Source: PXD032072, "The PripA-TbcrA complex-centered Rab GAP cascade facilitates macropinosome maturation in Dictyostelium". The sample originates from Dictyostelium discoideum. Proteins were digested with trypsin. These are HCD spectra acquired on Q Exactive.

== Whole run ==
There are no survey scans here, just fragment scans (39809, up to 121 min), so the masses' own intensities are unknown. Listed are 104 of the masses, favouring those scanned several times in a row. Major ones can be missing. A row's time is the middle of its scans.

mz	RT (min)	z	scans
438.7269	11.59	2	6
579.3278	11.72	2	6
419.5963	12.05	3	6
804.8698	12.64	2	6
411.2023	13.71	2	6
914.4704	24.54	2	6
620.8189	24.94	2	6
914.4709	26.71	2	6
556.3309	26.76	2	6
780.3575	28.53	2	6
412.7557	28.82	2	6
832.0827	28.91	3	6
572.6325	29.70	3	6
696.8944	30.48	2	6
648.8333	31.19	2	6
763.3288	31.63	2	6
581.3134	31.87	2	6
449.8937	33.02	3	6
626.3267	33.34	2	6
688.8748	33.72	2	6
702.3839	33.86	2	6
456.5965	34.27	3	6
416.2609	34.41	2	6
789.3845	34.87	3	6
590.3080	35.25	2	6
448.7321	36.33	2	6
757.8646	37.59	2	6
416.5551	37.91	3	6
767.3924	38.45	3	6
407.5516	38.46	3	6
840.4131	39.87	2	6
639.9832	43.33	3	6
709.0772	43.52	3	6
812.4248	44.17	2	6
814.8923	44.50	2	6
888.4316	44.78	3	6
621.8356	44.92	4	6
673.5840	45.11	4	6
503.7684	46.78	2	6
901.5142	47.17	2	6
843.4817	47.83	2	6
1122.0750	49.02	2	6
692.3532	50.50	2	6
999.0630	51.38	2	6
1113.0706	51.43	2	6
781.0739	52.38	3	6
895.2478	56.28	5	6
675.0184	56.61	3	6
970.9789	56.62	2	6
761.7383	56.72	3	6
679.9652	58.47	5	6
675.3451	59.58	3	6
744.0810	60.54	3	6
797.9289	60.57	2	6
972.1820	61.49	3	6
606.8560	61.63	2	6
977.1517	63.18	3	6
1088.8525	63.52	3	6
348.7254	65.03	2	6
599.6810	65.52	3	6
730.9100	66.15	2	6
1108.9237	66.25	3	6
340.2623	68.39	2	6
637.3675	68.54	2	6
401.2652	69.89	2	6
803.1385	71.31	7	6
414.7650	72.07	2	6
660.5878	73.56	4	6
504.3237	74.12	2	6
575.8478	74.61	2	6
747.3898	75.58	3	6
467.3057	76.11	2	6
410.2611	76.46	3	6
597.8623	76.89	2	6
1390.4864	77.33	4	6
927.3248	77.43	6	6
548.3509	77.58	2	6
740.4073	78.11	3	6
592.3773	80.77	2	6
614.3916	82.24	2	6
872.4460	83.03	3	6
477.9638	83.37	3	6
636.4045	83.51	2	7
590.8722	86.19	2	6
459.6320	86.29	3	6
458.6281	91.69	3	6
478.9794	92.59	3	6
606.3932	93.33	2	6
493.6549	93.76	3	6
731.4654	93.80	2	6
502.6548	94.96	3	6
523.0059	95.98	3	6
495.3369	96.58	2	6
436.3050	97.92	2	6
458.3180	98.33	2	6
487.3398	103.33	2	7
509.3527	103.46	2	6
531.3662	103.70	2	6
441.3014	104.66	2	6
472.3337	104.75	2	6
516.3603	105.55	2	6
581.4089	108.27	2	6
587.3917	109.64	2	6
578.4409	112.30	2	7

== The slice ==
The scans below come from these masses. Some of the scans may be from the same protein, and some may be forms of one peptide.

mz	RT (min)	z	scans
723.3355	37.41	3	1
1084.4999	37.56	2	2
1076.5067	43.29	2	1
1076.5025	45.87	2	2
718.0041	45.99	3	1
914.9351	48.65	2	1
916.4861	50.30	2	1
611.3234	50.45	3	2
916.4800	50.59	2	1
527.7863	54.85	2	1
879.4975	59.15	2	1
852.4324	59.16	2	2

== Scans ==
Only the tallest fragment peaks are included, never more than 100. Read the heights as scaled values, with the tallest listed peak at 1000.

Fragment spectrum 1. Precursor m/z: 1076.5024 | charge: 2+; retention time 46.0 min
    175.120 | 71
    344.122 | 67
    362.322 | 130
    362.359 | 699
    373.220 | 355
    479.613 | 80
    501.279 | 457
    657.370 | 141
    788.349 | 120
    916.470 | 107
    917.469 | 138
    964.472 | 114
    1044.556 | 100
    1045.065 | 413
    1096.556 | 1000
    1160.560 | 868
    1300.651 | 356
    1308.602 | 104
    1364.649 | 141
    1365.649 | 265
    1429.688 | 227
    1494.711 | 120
Leading candidate: ITGGNDTEGFPM(+15.99)MQGVGAPTR
Confidence: 0.75
Competing matches: ITGGNDTEGFPMM(+15.99)QGVGAPTR, probability 0.15
The doubt is over which residue is modified.
From: Small ribosomal subunit protein eS6 (rps6, Q54UU3)
Annotation for the first candidate: y1 (175.12), internal GGND (344.12), y3 (373.22), y5 (501.28), y7 (657.37), b8 (788.35), y9 (916.47), y11-CH4SO (1096.56), y11 (1160.56), y13-CH4SO (1300.65), y13 (1364.65), y14-CH4SO (1429.69)

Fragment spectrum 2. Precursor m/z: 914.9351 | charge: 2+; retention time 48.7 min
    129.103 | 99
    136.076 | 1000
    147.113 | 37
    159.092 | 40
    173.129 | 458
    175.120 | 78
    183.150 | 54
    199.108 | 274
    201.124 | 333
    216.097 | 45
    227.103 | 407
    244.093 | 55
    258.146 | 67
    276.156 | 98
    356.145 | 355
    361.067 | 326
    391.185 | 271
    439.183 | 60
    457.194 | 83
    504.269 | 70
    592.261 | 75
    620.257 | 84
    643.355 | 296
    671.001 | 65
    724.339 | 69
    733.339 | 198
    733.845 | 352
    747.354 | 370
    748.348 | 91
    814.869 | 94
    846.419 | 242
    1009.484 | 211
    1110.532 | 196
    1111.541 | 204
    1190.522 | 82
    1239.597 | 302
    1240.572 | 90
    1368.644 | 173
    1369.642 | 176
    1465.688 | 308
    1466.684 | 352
Leading candidate: SLYPEETYVNEIDEK
Confidence: 0.99
Competing matches: none
From: ATP citrate synthase (DDB_G0278341, Q54YA2)
Annotation: y1-H2O (129.10), Imm-Y (136.08), y1 (147.11), a2 (173.13), internal PE-CO (199.11), b2 (201.12), internal NE-CO (216.10), internal PE (227.10), internal NE (244.09), y2-H2O (258.15), y2 (276.16), internal PEE (356.15), y3 (391.19), internal PEET (457.19), y4 (504.27), internal PEETY (620.26), y12-H2O^2 (724.34), y12^2 (733.34), y12^2+i (733.85), y6 (747.35), y13^2 (814.87), y7 (846.42), y8 (1009.48), y9 (1110.53), y9+i (1111.54), y10 (1239.60), y12 (1465.69), y12+i (1466.68)

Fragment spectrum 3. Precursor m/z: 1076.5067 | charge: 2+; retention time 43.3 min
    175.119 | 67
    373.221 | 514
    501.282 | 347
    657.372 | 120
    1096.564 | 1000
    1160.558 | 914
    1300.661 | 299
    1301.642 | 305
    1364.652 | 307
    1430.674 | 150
Leading candidate: ITGGNDTEGFPMM(+15.99)QGVGAPTR
Confidence: 0.45
Competing matches: ITGGNDTEGFPM(+15.99)MQGVGAPTR, probability 0.45
The doubt is over which residue is modified.
From: Small ribosomal subunit protein eS6 (rps6, Q54UU3)
Annotation for the first candidate: y1 (175.12), y3 (373.22), y5 (501.28), y7 (657.37), y11-CH4SO (1096.56), y11 (1160.56), y13-CH4SO (1300.66), y13 (1364.65)

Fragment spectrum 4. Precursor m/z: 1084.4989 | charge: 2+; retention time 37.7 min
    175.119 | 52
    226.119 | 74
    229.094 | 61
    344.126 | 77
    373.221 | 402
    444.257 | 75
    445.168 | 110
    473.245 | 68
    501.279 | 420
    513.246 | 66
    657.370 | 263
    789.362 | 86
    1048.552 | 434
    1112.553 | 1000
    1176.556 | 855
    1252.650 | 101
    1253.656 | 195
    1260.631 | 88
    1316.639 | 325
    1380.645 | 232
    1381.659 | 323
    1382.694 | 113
Leading candidate: ITGGNDTEGFPM(+15.99)M(+15.99)QGVGAPTR
Confidence: 0.90
Competing matches: none
From: Small ribosomal subunit protein eS6 (rps6, Q54UU3)
Annotation: y1 (175.12), internal GAP (226.12), internal GGN (229.09), y3 (373.22), y4 (444.26), y5 (501.28), y7 (657.37), y11-CH4SO (1112.55), y11 (1176.56), y13-CH4SO (1316.64), y13 (1380.65), y13+i (1381.66)

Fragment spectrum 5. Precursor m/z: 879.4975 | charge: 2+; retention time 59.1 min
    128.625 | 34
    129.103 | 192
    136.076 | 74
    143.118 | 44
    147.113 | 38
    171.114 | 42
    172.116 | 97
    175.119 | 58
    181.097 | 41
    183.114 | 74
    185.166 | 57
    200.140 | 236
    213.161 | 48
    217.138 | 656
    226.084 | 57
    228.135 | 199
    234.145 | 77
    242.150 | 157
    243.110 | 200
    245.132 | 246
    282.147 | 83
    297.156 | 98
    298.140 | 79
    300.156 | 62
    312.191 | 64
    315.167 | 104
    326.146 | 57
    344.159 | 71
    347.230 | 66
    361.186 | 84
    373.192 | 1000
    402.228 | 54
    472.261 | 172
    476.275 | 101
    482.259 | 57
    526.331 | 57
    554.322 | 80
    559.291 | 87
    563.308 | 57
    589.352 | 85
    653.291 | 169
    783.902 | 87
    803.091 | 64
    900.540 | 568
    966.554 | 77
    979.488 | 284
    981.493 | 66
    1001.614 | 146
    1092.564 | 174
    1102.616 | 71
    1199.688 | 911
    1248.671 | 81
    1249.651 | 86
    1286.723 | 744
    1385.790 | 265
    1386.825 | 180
Leading candidate: MIQVSPTTPTLIELSK
Confidence: 0.99
Competing matches: none
From: ATP citrate synthase (DDB_G0278341, Q54YA2)
Annotation: y1-H2O (129.10), y1 (147.11), internal QV-CO (200.14), a2 (217.14), internal QV (228.14), y2 (234.15), internal IQ (242.15), b2 (245.13), internal PTT-H2O (282.15), internal QVS-H2O (297.16), internal PTT (300.16), internal PTL (312.19), internal QVS (315.17), y3 (347.23), b3 (373.19), b4 (472.26), y4 (476.28), internal PTLIE (554.32), b5 (559.29), y5 (589.35), y8 (900.54), y11 (1199.69), y12 (1286.72), y13 (1385.79)
Likely interfering peptide: NQTFSTYSDNQTGVLVQVYEGER (3+), giving y1 (175.12), b2 (243.11), b3 (344.16), y3 (361.19), y5 (653.29), y8 (979.49), y9 (1092.56)

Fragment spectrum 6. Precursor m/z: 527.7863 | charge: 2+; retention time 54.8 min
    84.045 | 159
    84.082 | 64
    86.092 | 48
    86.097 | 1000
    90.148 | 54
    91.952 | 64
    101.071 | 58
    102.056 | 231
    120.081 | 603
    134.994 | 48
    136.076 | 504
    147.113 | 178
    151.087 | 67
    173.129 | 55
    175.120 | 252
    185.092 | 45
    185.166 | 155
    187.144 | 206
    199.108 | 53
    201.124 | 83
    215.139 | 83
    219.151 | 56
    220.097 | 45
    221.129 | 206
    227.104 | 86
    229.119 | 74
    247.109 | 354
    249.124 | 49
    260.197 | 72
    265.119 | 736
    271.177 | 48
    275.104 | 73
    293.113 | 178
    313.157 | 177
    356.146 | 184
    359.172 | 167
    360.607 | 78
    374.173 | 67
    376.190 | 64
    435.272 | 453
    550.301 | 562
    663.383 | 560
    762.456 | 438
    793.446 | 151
Leading candidate: EYVIDFIR
Confidence: 0.99
Competing matches: none
From: ATP citrate synthase (DDB_G0278341, Q54YA2)
Annotation: Imm-E-H2O (84.05), Imm-L/I (86.10), a1 (102.06), Imm-F (120.08), Imm-Y (136.08), y1 (175.12), internal ID-CO (201.12), internal ID (229.12), a2 (265.12), y2-NH3 (271.18), b2-H2O (275.10), b2 (293.11), b3-H2O (374.17), internal IDF (376.19), y3 (435.27), y4 (550.30), y5 (663.38), y6 (762.46)

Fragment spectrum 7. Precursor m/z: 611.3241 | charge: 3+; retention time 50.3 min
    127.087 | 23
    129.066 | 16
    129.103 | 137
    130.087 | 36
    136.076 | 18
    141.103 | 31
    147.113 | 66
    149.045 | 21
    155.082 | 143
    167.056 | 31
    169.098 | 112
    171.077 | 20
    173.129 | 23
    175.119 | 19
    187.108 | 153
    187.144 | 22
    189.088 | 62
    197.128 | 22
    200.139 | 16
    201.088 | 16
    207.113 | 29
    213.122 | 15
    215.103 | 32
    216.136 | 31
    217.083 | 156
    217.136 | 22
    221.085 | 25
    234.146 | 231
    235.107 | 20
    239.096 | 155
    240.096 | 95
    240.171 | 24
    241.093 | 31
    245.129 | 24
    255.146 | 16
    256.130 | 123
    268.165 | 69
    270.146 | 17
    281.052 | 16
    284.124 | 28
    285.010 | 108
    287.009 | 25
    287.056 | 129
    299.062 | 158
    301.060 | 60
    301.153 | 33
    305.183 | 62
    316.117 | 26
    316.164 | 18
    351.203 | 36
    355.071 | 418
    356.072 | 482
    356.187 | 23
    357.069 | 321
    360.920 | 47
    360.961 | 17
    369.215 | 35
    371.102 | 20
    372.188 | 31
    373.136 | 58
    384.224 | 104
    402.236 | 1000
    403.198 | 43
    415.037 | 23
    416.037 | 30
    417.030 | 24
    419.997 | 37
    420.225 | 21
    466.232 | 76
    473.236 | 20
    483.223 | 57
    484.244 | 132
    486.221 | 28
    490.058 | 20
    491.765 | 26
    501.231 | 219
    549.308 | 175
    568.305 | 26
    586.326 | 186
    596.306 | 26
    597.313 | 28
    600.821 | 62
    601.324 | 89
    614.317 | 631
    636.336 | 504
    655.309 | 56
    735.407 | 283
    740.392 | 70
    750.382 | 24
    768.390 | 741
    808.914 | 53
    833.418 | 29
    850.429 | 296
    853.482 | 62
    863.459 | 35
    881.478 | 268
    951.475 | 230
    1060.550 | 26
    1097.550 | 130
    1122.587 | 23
Leading candidate: KGDAEIPGLTDVSFPASK
Confidence: 0.99
Competing matches: none
From: Small ribosomal subunit protein eS6 (rps6, Q54UU3)
Annotation: internal PG-CO (127.09), y1-H2O (129.10), y1-NH3 (130.09), y1 (147.11), internal PG (155.08), b2-NH3 (169.10), internal VS (187.11), internal TD-CO (189.09), internal AE (201.09), internal SF-CO (207.11), internal DV (215.10), y2-H2O (216.14), internal TD (217.08), internal FP-CO (217.14), y2 (234.15), internal SF (235.11), internal FP (245.13), internal PAS (256.13), internal IPG (268.17), b3-NH3 (284.12), b3 (301.15), y3 (305.18), internal DAE (316.12), internal FPA (316.16), b7^2 (356.19), internal PGLT (369.22), b4 (372.19), internal GDAE (373.14), y4-H2O (384.22), y4 (402.24), internal SFPA (403.20), a5 (473.24), b5-H2O (483.22), internal PGLTD (484.24), b10^2 (491.77), b5 (501.23), y5 (549.31), a6 (586.33), b6-H2O (596.31), y12-H2O^2 (600.82), y12-H2O^2+i (601.32), b6 (614.32), y6 (636.34), y7 (735.41), a8 (740.39), b8-H2O (750.38), b8 (768.39), y8 (850.43), a9 (853.48), b9-H2O (863.46), b9 (881.48), y9 (951.48), b11 (1097.55)

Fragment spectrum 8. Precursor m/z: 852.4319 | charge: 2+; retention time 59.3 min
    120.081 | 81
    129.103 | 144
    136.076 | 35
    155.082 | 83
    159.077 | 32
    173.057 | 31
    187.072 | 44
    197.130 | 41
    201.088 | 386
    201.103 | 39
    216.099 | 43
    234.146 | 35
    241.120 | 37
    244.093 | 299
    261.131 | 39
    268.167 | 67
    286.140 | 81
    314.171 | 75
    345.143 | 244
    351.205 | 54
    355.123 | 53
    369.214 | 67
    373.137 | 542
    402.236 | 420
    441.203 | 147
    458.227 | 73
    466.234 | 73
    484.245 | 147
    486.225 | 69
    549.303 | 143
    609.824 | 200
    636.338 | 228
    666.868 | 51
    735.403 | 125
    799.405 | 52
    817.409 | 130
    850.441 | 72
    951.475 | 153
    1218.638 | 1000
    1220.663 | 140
Relative to scan 7, the neutral mass is about 128.10 Da lighter. The peaks in common include scan 7's y2, y4, y5, y6, y7, y8 and y9. Shifted by that mass: that scan's b3 to 173.06 (b2 here), b4 to 244.09 (b3 here), b5 to 373.14 (b4 here), b6 to 486.23 (b5 here).
Leading candidate: GDAEIPGLTDVSFPASK
Confidence: 0.99
Competing matches: none
From: Small ribosomal subunit protein eS6 (rps6, Q54UU3)
Annotation: Imm-F (120.08), y1-H2O (129.10), internal PG (155.08), internal AS (159.08), b2 (173.06), internal DA (187.07), internal AE (201.09), a3 (216.10), y2 (234.15), b3 (244.09), internal IPG (268.17), internal AEI (314.17), a4 (345.14), b4-H2O (355.12), internal PGLT (369.21), b4 (373.14), y4 (402.24), a5 (458.23), internal PGLTD (484.25), b5 (486.23), y5 (549.30), y12^2 (609.82), y6 (636.34), y7 (735.40), y8 (850.44), y9 (951.48), y12 (1218.64)

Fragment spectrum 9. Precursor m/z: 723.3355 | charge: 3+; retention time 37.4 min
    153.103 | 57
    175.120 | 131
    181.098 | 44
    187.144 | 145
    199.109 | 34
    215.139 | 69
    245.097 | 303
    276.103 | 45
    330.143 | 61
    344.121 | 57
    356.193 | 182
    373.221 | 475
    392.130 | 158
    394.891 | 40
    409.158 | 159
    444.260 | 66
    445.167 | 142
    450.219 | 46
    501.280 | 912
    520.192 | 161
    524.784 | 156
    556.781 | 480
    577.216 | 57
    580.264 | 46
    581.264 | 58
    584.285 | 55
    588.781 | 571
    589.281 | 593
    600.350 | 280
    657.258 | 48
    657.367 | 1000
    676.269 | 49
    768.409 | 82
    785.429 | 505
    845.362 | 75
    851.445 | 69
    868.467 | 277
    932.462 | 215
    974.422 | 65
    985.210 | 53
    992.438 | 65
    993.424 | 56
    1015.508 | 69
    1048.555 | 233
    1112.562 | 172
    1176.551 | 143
The same neutral mass as scan 4, in a different charge state and at about the same time. Recurring here: scan 4's y1, y3, y4, y5, y7 and y11.
Leading candidate: ITGGNDTEGFPM(+15.99)M(+15.99)QGVGAPTR
Confidence: 0.99
Competing matches: none
From: Small ribosomal subunit protein eS6 (rps6, Q54UU3)
Annotation: y1 (175.12), internal PT-H2O (181.10), a2 (187.14), internal PT (199.11), b2 (215.14), internal PM(+15.99) (245.10), internal M(+15.99)Q (276.10), internal TGGN (330.14), internal GGND (344.12), y3-NH3 (356.19), y3 (373.22), internal PM(+15.99)M(+15.99) (392.13), y4 (444.26), y5 (501.28), internal PM(+15.99)M(+15.99)Q (520.19), y11-CH4SO^2 (556.78), internal PM(+15.99)M(+15.99)QG (577.22), y11-NH3^2 (580.26), y11^2 (588.78), y11^2+i (589.28), y6 (600.35), y7 (657.37), y8-NH3 (768.41), y8 (785.43), b9 (845.36), y9-CH4SO (868.47), y9 (932.46), b10-H2O (974.42), b10 (992.44), y10-CH4SO (1015.51), y11-CH4SO (1112.56), y11 (1176.55)

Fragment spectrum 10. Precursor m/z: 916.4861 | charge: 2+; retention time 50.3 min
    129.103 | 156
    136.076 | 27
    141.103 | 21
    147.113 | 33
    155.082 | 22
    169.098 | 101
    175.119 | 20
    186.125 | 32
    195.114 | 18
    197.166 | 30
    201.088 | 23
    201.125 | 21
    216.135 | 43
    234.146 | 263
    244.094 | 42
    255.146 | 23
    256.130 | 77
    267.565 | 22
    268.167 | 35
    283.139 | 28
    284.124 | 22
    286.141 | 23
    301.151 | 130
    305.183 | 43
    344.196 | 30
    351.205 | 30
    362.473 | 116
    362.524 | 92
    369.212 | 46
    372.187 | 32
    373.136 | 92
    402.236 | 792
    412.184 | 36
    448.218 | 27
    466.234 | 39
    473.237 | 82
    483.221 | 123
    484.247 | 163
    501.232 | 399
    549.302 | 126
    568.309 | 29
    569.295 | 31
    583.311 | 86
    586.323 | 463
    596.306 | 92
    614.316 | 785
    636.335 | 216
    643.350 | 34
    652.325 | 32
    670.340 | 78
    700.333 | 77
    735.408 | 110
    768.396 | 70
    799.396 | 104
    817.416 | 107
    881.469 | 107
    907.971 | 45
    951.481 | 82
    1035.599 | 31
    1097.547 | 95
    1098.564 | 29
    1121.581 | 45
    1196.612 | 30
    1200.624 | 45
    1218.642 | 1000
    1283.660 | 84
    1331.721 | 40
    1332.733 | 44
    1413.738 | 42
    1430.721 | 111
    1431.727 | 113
The same neutral mass as scan 7, in a different charge state and at about the same time. The peaks in common include scan 7's y1, y2, y3, y4, y5, y6, y7 and y9.
Leading candidate: KGDAEIPGLTDVSFPASK
Confidence: 0.99
Competing matches: none
From: Small ribosomal subunit protein eS6 (rps6, Q54UU3)
Annotation: y1-H2O (129.10), y1 (147.11), internal PG (155.08), b2-NH3 (169.10), b2 (186.13), internal AE (201.09), y2-H2O (216.14), y2 (234.15), internal GDA (244.09), internal PAS (256.13), internal IPG (268.17), b3-H2O (283.14), b3-NH3 (284.12), b3 (301.15), y3 (305.18), a4 (344.20), internal PGLT (369.21), b4 (372.19), internal GDAE (373.14), y4 (402.24), a5 (473.24), b5-H2O (483.22), b5 (501.23), y5 (549.30), internal PGLTDV (583.31), a6 (586.32), b6-H2O (596.31), b6 (614.32), y6 (636.34), y7 (735.41), b8 (768.40), b9 (881.47), precursor-NH3^2 (907.97), y9 (951.48), b11 (1097.55), y11 (1121.58), b12 (1196.61), y12-H2O (1200.62), y12 (1218.64), b13 (1283.66), y13 (1331.72), y13+i (1332.73), b14 (1430.72), b14+i (1431.73)

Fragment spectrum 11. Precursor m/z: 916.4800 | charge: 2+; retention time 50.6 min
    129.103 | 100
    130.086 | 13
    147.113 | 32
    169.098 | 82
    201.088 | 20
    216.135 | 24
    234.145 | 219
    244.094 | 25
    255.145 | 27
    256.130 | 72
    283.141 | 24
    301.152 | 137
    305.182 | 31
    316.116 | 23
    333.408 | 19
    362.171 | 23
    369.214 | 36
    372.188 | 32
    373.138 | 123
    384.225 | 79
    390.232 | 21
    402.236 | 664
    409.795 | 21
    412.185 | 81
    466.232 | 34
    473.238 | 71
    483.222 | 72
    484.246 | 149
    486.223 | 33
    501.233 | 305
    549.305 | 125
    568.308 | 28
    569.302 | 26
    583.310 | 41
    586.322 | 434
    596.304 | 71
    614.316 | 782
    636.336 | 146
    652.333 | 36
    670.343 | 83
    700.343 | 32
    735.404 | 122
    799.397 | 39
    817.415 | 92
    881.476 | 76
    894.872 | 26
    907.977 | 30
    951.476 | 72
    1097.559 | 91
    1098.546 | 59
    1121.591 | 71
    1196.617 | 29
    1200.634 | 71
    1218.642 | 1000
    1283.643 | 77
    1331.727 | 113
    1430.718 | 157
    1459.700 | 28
The same neutral mass as scan 7, in a different charge state and at about the same time. Shared peaks include scan 7's y1, y2, y3, y4, y5, y6, y7 and y9.
Leading candidate: KGDAEIPGLTDVSFPASK
Confidence: 0.99
Competing matches: none
From: Small ribosomal subunit protein eS6 (rps6, Q54UU3)
Annotation: y1-H2O (129.10), y1-NH3 (130.09), y1 (147.11), b2-NH3 (169.10), internal AE (201.09), y2-H2O (216.14), y2 (234.15), internal GDA (244.09), internal PAS (256.13), b3-H2O (283.14), b3 (301.15), y3 (305.18), internal DAE (316.12), internal PGLT (369.21), b4 (372.19), internal GDAE (373.14), y4-H2O (384.23), y4 (402.24), a5 (473.24), b5-H2O (483.22), b5 (501.23), y5 (549.31), internal PGLTDV (583.31), a6 (586.32), b6-H2O (596.30), b6 (614.32), y6 (636.34), y7 (735.40), b9 (881.48), y9 (951.48), b11 (1097.56), y11 (1121.59), b12 (1196.62), y12-H2O (1200.63), y12 (1218.64), b13 (1283.64), y13 (1331.73), b14 (1430.72)

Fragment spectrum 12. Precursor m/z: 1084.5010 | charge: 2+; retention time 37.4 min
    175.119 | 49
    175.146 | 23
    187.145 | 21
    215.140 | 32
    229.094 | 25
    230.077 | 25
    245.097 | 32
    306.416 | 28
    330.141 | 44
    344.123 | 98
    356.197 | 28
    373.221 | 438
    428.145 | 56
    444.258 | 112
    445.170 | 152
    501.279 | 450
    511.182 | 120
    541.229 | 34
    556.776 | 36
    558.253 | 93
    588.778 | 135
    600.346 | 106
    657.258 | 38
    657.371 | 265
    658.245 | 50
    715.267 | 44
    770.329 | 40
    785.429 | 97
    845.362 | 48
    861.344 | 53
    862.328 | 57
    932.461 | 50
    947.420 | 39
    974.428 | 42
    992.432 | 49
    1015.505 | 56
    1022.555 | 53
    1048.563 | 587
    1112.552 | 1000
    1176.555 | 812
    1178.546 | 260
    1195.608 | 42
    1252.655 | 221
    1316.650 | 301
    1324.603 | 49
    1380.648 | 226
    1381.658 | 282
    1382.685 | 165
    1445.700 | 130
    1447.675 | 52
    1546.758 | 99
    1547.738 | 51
Same neutral mass as scan 9, at another charge and at about the same time. The peaks in common include scan 9's y4, y5, y6, y7, y8, y9, y11 and y11^2.
Leading candidate: ITGGNDTEGFPM(+15.99)M(+15.99)QGVGAPTR
Confidence: 0.99
Competing matches: none
From: Small ribosomal subunit protein eS6 (rps6, Q54UU3)
Annotation: y1 (175.12), a2 (187.15), b2 (215.14), internal GGN (229.09), internal ND (230.08), internal PM(+15.99) (245.10), internal TGGN (330.14), internal GGND (344.12), y3-NH3 (356.20), y3 (373.22), y4 (444.26), y5 (501.28), b6-NH3 (541.23), b6 (558.25), y11^2 (588.78), y6 (600.35), y7 (657.37), b8-H2O (770.33), y8 (785.43), b9 (845.36), y9 (932.46), b10-H2O (974.43), b10 (992.43), y10-CH4SO (1015.51), y11-CH4SO (1112.55), y11 (1176.56), y13-CH4SO (1316.65), y13 (1380.65), y13+i (1381.66)

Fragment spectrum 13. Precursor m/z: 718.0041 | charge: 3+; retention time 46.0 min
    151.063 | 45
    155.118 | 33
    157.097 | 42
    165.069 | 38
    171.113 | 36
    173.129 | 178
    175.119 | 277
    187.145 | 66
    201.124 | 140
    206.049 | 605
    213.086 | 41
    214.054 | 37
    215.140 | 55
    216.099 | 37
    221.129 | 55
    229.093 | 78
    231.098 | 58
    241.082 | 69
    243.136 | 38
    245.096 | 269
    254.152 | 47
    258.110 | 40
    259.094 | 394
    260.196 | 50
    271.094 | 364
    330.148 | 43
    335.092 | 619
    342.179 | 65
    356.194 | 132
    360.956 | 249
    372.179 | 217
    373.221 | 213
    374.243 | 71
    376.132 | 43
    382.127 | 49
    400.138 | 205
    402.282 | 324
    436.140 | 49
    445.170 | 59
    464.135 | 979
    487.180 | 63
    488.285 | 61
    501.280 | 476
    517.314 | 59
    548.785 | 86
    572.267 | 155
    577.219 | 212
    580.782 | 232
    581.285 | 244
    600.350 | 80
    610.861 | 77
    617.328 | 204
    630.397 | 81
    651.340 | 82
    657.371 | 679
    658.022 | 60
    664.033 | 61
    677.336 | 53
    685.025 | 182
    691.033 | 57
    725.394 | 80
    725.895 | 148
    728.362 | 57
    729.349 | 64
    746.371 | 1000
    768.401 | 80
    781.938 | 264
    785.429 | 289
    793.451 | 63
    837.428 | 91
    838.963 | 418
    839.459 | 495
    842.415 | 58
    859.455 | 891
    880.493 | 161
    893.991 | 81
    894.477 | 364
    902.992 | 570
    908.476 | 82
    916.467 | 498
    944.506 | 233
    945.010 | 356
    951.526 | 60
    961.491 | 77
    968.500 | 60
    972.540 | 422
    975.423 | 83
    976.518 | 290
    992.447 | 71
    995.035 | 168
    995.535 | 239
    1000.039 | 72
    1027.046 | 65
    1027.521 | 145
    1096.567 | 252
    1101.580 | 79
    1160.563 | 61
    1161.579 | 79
Relative to scan 4, the neutral mass is about 15.99 Da lighter. The peaks in common include that scan's y1, y3, y5 and y7. Shifted by that mass: that scan's y11 to 1160.56.
Leading candidate: ITGGNDTEGFPM(+15.99)MQGVGAPTR
Confidence: 0.90
Competing matches: none
From: Small ribosomal subunit protein eS6 (rps6, Q54UU3)
Annotation: y1 (175.12), a2 (187.15), b2 (215.14), b3-H2O (254.15), y3-NH3 (356.19), y3 (373.22), y5 (501.28), y11-CH4SO^2 (548.79), y11-NH3^2 (572.27), y11^2 (580.78), y11^2+i (581.29), y6 (600.35), y7 (657.37), y8-NH3 (768.40), y8 (785.43), y9 (916.47), y11-CH4SO (1096.57), y11 (1160.56)

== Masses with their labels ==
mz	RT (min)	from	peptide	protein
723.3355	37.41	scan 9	ITGGNDTEGFPM(+15.99)M(+15.99)QGVGAPTR	rps6
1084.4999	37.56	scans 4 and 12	ITGGNDTEGFPM(+15.99)M(+15.99)QGVGAPTR	rps6
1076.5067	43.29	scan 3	ITGGNDTEGFPMM(+15.99)QGVGAPTR (site uncertain)	rps6
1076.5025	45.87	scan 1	ITGGNDTEGFPM(+15.99)MQGVGAPTR (site uncertain)	rps6
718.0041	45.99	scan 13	ITGGNDTEGFPM(+15.99)MQGVGAPTR	rps6
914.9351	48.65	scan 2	SLYPEETYVNEIDEK	ATP citrate synthase (Q54YA2)
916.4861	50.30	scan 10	KGDAEIPGLTDVSFPASK	rps6
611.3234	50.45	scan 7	KGDAEIPGLTDVSFPASK	rps6
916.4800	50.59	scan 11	KGDAEIPGLTDVSFPASK	rps6
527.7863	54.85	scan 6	EYVIDFIR	ATP citrate synthase (Q54YA2)
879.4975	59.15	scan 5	MIQVSPTTPTLIELSK	ATP citrate synthase (Q54YA2)
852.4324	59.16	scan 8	GDAEIPGLTDVSFPASK	rps6

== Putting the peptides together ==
- Scans 1, 3, 4, 7, 8, 9, 10, 11, 12 and 13: 3 peptides of Small ribosomal subunit protein eS6 (rps6, Q54UU3). These scans cover residues 52-72 and 116-133 of its 236 residues.
- Scans 2, 5 and 6: 3 peptides of ATP citrate synthase (DDB_G0278341, Q54YA2). These scans cover residues 32-47, 179-186 and 250-264 of its 450 residues.